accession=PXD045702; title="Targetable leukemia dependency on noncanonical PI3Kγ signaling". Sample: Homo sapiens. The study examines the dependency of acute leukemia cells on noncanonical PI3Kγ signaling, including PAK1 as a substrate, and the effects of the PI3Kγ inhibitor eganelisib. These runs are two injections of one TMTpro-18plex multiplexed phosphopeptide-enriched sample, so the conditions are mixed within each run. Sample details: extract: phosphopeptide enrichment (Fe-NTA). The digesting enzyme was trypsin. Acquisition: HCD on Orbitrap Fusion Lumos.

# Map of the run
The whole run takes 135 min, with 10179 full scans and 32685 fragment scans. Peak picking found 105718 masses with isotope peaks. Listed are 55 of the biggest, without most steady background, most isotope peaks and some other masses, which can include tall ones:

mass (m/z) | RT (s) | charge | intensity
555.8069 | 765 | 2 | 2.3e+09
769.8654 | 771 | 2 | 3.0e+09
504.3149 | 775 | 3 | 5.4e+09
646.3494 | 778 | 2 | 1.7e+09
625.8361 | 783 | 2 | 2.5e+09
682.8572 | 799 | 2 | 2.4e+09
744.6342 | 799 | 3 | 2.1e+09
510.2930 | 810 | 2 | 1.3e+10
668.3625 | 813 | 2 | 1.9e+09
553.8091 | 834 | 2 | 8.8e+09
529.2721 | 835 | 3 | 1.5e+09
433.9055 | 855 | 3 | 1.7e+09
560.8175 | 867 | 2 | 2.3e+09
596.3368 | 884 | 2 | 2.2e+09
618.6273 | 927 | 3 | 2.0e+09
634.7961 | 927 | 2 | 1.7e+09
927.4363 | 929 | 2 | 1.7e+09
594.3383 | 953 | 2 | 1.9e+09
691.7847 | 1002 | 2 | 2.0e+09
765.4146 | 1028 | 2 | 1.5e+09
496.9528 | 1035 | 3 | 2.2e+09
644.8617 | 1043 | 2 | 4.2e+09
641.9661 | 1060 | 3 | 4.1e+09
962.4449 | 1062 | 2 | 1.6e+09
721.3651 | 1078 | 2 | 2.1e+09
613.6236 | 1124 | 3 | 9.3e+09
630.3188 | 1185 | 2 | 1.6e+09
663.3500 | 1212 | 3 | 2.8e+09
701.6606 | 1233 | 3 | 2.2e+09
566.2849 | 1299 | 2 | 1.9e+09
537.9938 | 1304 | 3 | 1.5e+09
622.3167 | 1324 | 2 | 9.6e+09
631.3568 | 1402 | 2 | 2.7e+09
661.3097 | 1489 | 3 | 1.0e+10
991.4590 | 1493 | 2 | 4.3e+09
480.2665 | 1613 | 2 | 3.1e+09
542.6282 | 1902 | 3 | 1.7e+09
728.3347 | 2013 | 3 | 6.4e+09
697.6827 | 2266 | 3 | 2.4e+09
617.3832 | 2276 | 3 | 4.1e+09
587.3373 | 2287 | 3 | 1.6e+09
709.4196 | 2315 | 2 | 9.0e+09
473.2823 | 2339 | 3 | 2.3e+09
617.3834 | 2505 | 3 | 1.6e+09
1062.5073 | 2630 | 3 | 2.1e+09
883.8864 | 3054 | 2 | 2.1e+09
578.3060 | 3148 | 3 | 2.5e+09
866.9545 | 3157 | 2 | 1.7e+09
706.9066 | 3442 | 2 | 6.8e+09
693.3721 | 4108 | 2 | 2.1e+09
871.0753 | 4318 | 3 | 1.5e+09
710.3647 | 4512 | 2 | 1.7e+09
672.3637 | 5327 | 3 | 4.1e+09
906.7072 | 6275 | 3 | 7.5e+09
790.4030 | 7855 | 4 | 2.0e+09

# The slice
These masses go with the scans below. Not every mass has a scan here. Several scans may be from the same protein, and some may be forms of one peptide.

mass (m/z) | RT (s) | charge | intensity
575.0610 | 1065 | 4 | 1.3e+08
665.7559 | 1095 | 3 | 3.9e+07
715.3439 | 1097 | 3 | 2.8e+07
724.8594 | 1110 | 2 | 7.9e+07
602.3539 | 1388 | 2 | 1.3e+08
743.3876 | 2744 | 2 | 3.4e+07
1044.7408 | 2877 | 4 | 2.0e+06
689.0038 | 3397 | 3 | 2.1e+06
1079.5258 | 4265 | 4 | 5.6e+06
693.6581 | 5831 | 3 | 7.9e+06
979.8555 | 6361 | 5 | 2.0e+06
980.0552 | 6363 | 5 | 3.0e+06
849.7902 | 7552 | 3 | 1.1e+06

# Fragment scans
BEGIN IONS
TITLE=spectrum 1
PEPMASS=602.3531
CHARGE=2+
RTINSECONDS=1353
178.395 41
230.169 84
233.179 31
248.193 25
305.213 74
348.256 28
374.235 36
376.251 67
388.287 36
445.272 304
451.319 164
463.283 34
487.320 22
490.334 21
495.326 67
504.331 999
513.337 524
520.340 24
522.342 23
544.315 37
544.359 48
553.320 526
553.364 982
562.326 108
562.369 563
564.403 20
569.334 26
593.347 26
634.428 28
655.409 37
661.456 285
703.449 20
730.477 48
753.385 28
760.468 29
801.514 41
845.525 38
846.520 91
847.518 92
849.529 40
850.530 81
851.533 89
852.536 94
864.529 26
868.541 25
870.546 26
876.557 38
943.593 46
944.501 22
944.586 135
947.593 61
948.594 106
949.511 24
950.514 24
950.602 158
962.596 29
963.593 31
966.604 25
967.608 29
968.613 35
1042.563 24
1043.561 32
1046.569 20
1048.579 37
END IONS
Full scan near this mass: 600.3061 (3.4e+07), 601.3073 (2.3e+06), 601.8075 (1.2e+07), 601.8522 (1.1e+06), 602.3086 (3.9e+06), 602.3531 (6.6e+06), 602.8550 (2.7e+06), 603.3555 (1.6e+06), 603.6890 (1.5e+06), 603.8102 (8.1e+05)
Interpreted peaks: no assignments
Best candidate: unassigned

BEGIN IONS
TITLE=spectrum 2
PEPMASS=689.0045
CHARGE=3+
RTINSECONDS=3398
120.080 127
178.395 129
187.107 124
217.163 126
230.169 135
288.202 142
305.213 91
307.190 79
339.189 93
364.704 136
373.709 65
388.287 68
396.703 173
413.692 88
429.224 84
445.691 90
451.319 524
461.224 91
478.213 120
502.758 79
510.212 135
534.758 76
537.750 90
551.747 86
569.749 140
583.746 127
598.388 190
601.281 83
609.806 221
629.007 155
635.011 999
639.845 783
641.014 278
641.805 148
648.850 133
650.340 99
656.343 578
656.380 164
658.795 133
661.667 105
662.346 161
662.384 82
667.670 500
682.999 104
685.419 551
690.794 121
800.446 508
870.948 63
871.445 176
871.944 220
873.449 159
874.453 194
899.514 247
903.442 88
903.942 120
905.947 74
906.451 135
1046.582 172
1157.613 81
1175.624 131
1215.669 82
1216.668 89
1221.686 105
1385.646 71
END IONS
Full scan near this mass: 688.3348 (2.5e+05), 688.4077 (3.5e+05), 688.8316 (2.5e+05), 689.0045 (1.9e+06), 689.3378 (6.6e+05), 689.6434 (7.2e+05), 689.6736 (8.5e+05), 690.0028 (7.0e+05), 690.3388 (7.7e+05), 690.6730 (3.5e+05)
Interpreted peaks: 451.319 = y1 | 598.388 = y2 | 685.419 = y3 | 800.446 = y4 | 899.514 = y5 | 1046.582 = y6 | 1175.624 = y7 | 445.691 = b4++ | 510.212 = b5++ | 583.746 = b6++ | 690.794 = b8++ | 1157.613 = y7-H2O | 339.189 = b3-H3PO4++ | 396.703 = b4-H3PO4++ | 461.224 = b5-H3PO4++ | 534.758 = b6-H3PO4++ | 641.805 = b8-H3PO4++ | 656.343 = parent-H3PO4+++ | 667.670 = parent-CH4SO+++ | 682.999 = parent-H2O+++ | 120.080 = immonium F | 305.213 = whole tag
Best candidate: (+304.21)-RM(+15.99)S(+79.97)DEFVDSFK(+304.21) (confidence 99%)
From: Bcl2-associated agonist of cell death (BAD, Q92934)

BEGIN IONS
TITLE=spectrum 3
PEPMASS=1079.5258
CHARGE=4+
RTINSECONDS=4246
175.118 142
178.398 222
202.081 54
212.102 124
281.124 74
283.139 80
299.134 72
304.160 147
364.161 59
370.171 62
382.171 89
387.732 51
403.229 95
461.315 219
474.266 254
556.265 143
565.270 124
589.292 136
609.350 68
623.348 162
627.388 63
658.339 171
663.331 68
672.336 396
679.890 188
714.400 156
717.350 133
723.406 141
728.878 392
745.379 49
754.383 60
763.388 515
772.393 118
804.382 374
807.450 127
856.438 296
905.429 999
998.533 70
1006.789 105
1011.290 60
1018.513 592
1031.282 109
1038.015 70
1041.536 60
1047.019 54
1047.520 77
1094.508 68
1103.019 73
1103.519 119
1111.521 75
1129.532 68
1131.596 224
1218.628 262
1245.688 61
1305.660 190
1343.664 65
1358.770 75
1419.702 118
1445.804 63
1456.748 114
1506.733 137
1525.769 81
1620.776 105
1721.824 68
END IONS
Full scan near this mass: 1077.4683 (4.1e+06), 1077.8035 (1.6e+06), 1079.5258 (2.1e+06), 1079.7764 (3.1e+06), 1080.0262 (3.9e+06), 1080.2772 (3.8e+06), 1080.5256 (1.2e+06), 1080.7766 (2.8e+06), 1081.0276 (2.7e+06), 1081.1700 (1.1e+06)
Interpreted peaks: 175.118 = y1 | 304.160 = y2 | 403.229 = y3 | 474.266 = y4 | 589.292 = y5 | 717.350 = y6 | 804.382 = y7 | 905.429 = y8 | 1018.513 = y9 | 1131.596 = y10 | 1218.628 = y11 | 1305.660 = y12 | 1419.702 = y13 | 1506.733 = y14 | 1620.776 = y15 | 1721.824 = y16 | 1103.019 = y21++ | 461.315 = b1 | 1343.664 = b9 | 672.336 = b9++ | 1456.748 = b10 | 728.878 = b10++ | 772.393 = b11++ | 856.438 = b13++ | 1094.508 = y21-NH3++ | 627.388 = b3-H3PO4 | 387.732 = b4-H3PO4++ | 1129.532 = b7-H2O | 565.270 = b7-H2O++ | 1245.688 = b9-H3PO4 | 623.348 = b9-H3PO4++ | 663.331 = b9-H2O++ | 1358.770 = b10-H3PO4 | 679.890 = b10-H3PO4++ | 1445.804 = b11-H3PO4 | 1525.769 = b11-H2O | 723.406 = b11-H3PO4++ | 763.388 = b11-H2O++ | 807.450 = b13-H3PO4++ | 1047.019 = b17-H2O++ | 1047.520 = b17-NH3++ | 202.081 = int NS | 212.102 = int PN | 281.124 = int PNS-H2O | 283.139 = int APN | 299.134 = int PNS | 370.171 = int APNS | 1103.519 = y21++ M+1
Best candidate: (+304.21)-RPS(+79.97)FSSTPVISPAPNSTPANSNTNSNSSLITSQDAVER (confidence 70%) / (+304.21)-RPSFSST(+79.97)PVISPAPNSTPANSNTNSNSSLITSQDAVER (confidence 15%) / (+304.21)-RPSFS(+79.97)STPVISPAPNSTPANSNTNSNSSLITSQDAVER (confidence 10%) / (+304.21)-RPSFSS(+79.97)TPVISPAPNSTPANSNTNSNSSLITSQDAVER (confidence 5%)
The site of the modification is ambiguous.
From: Protein strawberry notch homolog 1 (SBNO1, A3KN83)

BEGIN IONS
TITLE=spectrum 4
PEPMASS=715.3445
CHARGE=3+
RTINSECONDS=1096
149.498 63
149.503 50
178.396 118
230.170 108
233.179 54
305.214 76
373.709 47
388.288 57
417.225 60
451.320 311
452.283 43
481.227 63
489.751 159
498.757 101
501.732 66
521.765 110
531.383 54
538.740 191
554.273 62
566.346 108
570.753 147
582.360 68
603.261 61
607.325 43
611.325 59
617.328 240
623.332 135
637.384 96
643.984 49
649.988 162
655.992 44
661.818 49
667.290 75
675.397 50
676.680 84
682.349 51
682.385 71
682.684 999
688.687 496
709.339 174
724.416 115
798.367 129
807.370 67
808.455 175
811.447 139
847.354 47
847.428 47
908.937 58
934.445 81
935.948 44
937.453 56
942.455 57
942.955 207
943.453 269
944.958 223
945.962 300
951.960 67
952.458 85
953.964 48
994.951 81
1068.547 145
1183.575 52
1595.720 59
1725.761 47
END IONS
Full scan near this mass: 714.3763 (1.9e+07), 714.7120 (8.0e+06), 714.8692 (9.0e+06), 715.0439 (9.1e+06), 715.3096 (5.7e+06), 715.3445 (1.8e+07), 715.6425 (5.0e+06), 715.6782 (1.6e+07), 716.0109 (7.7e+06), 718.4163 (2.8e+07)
Interpreted peaks: 451.320 = y1 | 566.346 = y2 | 637.384 = y3 | 724.416 = y4 | 811.447 = y5 | 1068.547 = y7 | 1183.575 = y8 | 452.283 = b1 | 481.227 = b5++ | 538.740 = b6++ | 603.261 = b7++ | 667.290 = b8++ | 847.354 = b12++ | 489.751 = b6-H3PO4++ | 554.273 = b7-H3PO4++ | 661.818 = b9-H3PO4++ | 1595.720 = b12-H3PO4 | 798.367 = b12-H3PO4++ | 682.684 = parent-H3PO4+++ | 709.339 = parent-H2O+++ | 305.214 = whole tag
Best candidate: (+304.21)-FARS(+79.97)DDEQSSADK(+304.21) (confidence 99%)
From: Aryl hydrocarbon receptor nuclear translocator (ARNT, P27540)

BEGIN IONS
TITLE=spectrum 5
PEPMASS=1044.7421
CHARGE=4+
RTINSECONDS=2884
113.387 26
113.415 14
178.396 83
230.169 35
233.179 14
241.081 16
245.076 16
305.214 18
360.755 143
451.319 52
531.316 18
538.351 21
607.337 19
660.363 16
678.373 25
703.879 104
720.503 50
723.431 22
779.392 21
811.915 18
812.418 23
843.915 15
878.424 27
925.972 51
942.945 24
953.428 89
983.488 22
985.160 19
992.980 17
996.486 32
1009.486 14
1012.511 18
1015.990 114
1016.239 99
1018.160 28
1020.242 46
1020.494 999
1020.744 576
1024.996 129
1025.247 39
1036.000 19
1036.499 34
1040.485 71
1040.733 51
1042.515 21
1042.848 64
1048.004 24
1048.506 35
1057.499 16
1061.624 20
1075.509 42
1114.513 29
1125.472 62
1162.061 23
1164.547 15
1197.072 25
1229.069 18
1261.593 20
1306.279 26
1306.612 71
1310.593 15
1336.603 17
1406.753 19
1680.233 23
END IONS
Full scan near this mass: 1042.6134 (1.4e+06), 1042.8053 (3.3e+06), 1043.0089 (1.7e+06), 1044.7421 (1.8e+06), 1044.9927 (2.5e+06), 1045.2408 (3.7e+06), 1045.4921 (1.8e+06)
Interpreted peaks: 451.319 = y1 | 720.503 = y3 | 360.755 = y3++ | 1061.624 = y6 | 531.316 = y6++ | 660.363 = y9++ | 1406.753 = y10 | 703.879 = y10++ | 811.915 = y12++ | 925.972 = y14++ | 983.488 = y15++ | 1048.004 = y16++ | 1162.061 = y18++ | 607.337 = b3 | 678.373 = b4 | 953.428 = b6 | 1125.472 = b8 | 779.392 = b9++ | 843.915 = b10++ | 878.424 = b11-H3PO4++ | 942.945 = b12-H3PO4++ | 1114.513 = b15-H3PO4++ | 1336.603 = b19-H3PO4++ | 1020.242 = parent-H3PO4++++ | 1040.485 = parent-NH3++++ | 305.214 = whole tag | 812.418 = y12++ M+1 | 1040.733 = parent-NH3++++ M+1 | 1048.506 = y16++ M+1
Best candidate: (+304.21)-SNTAC(+57.02)DGDK(+304.21)ES(+79.97)EVEDVETDSGNSPEDLRK(+304.21) (confidence 99%)
From: Mesoderm induction early response protein 3 (MIER3, Q7Z3K6)

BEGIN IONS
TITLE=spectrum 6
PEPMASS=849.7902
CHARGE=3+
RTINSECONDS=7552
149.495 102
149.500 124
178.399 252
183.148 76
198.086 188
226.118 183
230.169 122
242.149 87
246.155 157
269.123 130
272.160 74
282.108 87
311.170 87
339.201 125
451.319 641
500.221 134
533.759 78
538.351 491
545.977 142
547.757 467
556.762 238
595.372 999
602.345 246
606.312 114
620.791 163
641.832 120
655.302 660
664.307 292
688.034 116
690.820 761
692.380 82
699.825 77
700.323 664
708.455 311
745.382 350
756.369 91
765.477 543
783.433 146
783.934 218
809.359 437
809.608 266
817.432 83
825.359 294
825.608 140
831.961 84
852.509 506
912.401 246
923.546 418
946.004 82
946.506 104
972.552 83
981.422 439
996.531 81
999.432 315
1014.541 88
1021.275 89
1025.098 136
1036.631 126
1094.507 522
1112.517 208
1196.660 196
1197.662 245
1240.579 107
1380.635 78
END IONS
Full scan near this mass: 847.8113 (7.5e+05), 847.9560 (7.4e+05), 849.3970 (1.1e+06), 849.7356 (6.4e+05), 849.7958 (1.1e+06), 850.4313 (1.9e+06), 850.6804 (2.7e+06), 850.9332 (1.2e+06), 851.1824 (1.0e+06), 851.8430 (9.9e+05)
Interpreted peaks: 451.319 = y1 | 538.351 = y2 | 595.372 = y3 | 708.455 = y4 | 765.477 = y5 | 852.509 = y6 | 923.546 = y7 | 1036.631 = y8 | 700.323 = b3 | 912.401 = b5 | 999.432 = b6 | 1112.517 = b7 | 1240.579 = b8 | 602.345 = b3-H3PO4 | 981.422 = b6-H2O | 1014.541 = b7-H3PO4 | 1094.507 = b7-H2O | 1380.635 = b10-H2O | 242.149 = int IQ | 272.160 = int SAL
Best candidate: (+304.21)-S(+79.97)IDPDSIQSALLASGLGSK(+304.21) (confidence 99%)
From: Protein strawberry notch homolog 1 (SBNO1, A3KN83)

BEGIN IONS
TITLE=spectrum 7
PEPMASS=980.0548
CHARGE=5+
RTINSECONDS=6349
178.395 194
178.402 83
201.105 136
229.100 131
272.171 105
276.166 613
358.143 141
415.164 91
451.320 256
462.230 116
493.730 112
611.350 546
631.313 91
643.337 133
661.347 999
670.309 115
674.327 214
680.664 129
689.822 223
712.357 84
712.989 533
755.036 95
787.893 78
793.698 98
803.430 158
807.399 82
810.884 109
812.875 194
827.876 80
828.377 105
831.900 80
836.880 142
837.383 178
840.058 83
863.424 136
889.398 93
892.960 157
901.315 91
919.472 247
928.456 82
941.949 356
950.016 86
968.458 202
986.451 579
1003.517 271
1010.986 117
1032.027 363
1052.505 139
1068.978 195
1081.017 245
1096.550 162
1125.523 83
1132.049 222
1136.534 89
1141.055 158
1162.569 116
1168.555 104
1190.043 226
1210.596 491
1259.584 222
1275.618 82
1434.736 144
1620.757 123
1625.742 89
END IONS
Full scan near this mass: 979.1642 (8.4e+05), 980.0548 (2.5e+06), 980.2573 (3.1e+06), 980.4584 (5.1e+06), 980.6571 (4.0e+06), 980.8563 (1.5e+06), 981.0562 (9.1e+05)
Interpreted peaks: 451.320 = y1 | 611.350 = y2 | 812.875 = y11++ | 836.880 = b11++ | 941.949 = b13++ | 1141.055 = b17++ | 863.424 = b5-H3PO4 | 787.893 = b11-H3PO4++ | 827.876 = b11-H2O++ | 892.960 = b13-H3PO4++ | 1132.049 = b17-H2O++ | 712.357 = int PREDTI | 828.377 = b11-H2O++ M+1 | 837.383 = b11++ M+1
Best candidate: (+304.21)-C(+57.02)ELSS(+79.97)PREDTIPIPSLTSC(+57.02)TETSDPLPTNENDDDIC(+57.02)K(+304.21) with an M+1 precursor (confidence 40%) / (+304.21)-C(+57.02)ELS(+79.97)SPREDTIPIPSLTSC(+57.02)TETSDPLPTNENDDDIC(+57.02)K(+304.21) with an M+1 precursor (confidence 15%)
The site of the modification is ambiguous.
From: Eukaryotic translation initiation factor 4 gamma 3 (EIF4G3, O43432), if the peptide is right

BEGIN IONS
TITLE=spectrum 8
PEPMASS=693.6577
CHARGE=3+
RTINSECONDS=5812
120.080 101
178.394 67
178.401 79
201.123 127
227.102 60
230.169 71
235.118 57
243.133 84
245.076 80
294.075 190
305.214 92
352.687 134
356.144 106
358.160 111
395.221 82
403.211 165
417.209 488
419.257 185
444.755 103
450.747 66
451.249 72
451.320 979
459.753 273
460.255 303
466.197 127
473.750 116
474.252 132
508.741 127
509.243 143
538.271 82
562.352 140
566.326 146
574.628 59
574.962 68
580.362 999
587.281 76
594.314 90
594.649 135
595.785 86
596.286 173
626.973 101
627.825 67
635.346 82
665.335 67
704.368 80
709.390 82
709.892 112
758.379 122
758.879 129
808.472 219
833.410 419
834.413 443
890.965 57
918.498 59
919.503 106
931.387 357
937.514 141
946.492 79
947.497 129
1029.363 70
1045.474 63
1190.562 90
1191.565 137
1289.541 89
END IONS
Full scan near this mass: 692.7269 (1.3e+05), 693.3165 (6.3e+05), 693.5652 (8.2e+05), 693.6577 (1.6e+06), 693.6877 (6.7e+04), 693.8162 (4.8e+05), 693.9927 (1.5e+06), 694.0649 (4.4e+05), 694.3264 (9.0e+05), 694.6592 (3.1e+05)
Interpreted peaks: 451.320 = y1 | 580.362 = y2 | 808.472 = y4 | 937.514 = y5 | 419.257 = b1 | 566.326 = b2 | 1029.363 = b5 | 562.352 = y2-H2O | 919.503 = y5-H2O | 460.255 = y5-H2O++ | 635.346 = b3-H3PO4 | 931.387 = b5-H3PO4 | 358.160 = int IED | 120.080 = immonium F | 305.214 = whole tag
Best candidate: (+304.21)-NFS(+79.97)S(+79.97)EIEDLEK(+304.21) (confidence 99%)
From: Mesoderm induction early response protein 3 (MIER3, Q7Z3K6)

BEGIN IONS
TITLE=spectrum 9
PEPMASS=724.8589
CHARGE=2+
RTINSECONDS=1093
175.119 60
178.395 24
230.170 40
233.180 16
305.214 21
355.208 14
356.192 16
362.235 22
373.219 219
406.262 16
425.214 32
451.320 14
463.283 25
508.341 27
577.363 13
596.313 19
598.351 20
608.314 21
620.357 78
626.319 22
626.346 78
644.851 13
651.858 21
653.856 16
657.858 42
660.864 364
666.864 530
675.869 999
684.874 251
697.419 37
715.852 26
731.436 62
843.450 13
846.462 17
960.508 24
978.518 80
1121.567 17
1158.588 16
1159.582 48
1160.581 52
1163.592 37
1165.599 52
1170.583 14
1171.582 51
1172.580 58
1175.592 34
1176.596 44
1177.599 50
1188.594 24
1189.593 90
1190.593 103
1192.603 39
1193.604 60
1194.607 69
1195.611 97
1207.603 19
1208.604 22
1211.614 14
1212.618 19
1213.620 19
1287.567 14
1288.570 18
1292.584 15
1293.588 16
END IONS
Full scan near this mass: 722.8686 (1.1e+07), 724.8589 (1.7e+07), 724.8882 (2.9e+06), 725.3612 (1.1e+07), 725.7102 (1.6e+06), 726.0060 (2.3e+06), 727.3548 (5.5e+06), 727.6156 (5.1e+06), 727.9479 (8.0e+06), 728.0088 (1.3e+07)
Interpreted peaks: 175.119 = y1 | 373.219 = y3 | 362.235 = b1 | 463.283 = b2 | 626.346 = b3 | 355.208 = y3-H2O | 356.192 = y3-NH3 | 626.319 = y6-H3PO4 | 978.518 = b7-H3PO4 | 598.351 = a3 | 675.869 = parent-H3PO4++ | 715.852 = parent-H2O++ | 305.214 = whole tag
Best candidate: (+304.21)-GTYVPSS(+79.97)PTR (confidence 85%) / (+304.21)-GTYVPS(+79.97)SPTR (confidence 10%)
The site of the modification is ambiguous.
From: WD repeat domain phosphoinositide-interacting protein 2 (WIPI2, Q9Y4P8)

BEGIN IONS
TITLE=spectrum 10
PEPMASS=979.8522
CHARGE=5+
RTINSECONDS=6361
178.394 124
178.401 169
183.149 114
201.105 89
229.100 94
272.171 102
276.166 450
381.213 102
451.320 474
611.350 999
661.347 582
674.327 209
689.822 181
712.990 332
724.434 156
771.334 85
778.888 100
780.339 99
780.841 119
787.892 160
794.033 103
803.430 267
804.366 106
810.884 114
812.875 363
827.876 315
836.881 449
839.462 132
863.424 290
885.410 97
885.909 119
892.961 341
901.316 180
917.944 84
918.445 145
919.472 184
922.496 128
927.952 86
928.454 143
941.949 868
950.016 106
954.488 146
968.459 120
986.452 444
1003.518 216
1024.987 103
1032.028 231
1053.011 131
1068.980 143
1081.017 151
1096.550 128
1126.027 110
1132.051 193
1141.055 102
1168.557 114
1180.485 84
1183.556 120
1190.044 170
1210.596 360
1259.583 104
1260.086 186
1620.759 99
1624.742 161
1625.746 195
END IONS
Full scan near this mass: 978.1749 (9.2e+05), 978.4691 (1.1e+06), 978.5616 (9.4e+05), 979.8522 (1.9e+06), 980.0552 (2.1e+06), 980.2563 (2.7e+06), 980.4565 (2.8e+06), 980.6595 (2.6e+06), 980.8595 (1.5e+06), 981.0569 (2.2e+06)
Interpreted peaks: 451.320 = y1 | 611.350 = y2 | 724.434 = y3 | 839.462 = y4 | 954.488 = y5 | 1183.556 = y7 | 1624.742 = y11 | 812.875 = y11++ | 917.944 = y13++ | 780.339 = b10++ | 836.881 = b11++ | 885.410 = b12++ | 941.949 = b13++ | 1141.055 = b17++ | 804.366 = y11-NH3++ | 863.424 = b5-H3PO4 | 771.334 = b10-H2O++ | 787.892 = b11-H3PO4++ | 827.876 = b11-H2O++ | 892.961 = b13-H3PO4++ | 1024.987 = b15-H2O++ | 1132.051 = b17-H2O++ | 780.841 = b10++ M+1 | 885.909 = b12++ M+1 | 918.445 = y13++ M+1 | 1625.746 = y11 M+1
Best candidate: (+304.21)-C(+57.02)ELSS(+79.97)PREDTIPIPSLTSC(+57.02)TETSDPLPTNENDDDIC(+57.02)K(+304.21) (confidence 60%) / (+304.21)-C(+57.02)ELS(+79.97)SPREDTIPIPSLTSC(+57.02)TETSDPLPTNENDDDIC(+57.02)K(+304.21) (confidence 25%)
The site of the modification is ambiguous.
From: Eukaryotic translation initiation factor 4 gamma 3 (EIF4G3, O43432)

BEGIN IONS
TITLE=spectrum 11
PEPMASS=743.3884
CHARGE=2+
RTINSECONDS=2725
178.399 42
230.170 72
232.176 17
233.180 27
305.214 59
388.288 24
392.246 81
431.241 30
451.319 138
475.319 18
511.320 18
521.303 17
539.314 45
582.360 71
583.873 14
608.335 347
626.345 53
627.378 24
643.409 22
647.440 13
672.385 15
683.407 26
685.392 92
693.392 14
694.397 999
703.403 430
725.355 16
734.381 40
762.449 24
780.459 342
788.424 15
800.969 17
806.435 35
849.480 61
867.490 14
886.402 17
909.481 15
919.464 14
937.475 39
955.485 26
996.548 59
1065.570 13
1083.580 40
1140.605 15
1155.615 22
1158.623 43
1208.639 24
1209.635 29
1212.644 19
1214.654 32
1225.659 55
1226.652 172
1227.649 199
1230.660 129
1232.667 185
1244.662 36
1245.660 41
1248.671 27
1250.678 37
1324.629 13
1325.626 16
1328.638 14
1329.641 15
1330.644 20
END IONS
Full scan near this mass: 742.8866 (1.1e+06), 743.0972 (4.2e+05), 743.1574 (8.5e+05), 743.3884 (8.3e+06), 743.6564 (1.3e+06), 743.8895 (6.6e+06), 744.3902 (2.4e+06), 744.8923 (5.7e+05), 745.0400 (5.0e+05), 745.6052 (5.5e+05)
Interpreted peaks: 451.319 = y1 | 582.360 = y2 | 683.407 = y3 | 780.459 = y4 | 392.246 = b1 | 539.314 = b2 | 762.449 = y4-H2O | 849.480 = y5-H3PO4 | 996.548 = y6-H3PO4 | 521.303 = b2-H2O | 608.335 = b3-H3PO4 | 806.435 = b5-H3PO4 | 886.402 = b5-H2O | 937.475 = b6-H3PO4 | 511.320 = a2 | 694.397 = parent-H3PO4++ | 734.381 = parent-H2O++ | 305.214 = whole tag
Best candidate: (+304.21)-SFS(+79.97)PTMK(+304.21) (confidence 99%)
From: Protein strawberry notch homolog 1 (SBNO1, A3KN83)

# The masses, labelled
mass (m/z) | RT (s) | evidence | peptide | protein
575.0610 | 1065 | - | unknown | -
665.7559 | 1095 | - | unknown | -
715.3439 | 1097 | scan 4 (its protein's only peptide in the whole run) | (+304.21)-FARS(+79.97)DDEQSSADK(+304.21) | ARNT (rests on one peptide)
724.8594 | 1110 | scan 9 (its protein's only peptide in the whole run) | (+304.21)-GTYVPSS(+79.97)PTR (site uncertain) | WIPI2 (rests on one peptide)
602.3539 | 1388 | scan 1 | unknown | -
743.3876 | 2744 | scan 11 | (+304.21)-SFS(+79.97)PTMK(+304.21) | SBNO1
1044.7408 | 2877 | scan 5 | (+304.21)-SNTAC(+57.02)DGDK(+304.21)ES(+79.97)EVEDVETDSGNSPEDLRK(+304.21) | MIER3
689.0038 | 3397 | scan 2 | (+304.21)-RM(+15.99)S(+79.97)DEFVDSFK(+304.21) | BAD
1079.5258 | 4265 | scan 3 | (+304.21)-RPS(+79.97)FSSTPVISPAPNSTPANSNTNSNSSLITSQDAVER (site uncertain) | SBNO1
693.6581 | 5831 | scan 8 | (+304.21)-NFS(+79.97)S(+79.97)EIEDLEK(+304.21) | MIER3
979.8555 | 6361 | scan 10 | (+304.21)-C(+57.02)ELSS(+79.97)PREDTIPIPSLTSC(+57.02)TETSDPLPTNENDDDIC(+57.02)K(+304.21) (site uncertain) | EIF4G3
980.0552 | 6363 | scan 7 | (+304.21)-C(+57.02)ELSS(+79.97)PREDTIPIPSLTSC(+57.02)TETSDPLPTNENDDDIC(+57.02)K(+304.21) with an M+1 precursor (only a guess) | EIF4G3, if the peptide is right
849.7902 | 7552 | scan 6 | (+304.21)-S(+79.97)IDPDSIQSALLASGLGSK(+304.21) | SBNO1

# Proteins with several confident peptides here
- Scans 3, 6 and 11: 3 peptides of Protein strawberry notch homolog 1 (SBNO1, A3KN83). These scans cover residues 212-218 and 794-850 of its 1393 residues.
- Scans 5 and 8: 2 peptides of Mesoderm induction early response protein 3 (MIER3, Q7Z3K6). These scans cover residues 50-60 and 146-174 of its 550 residues.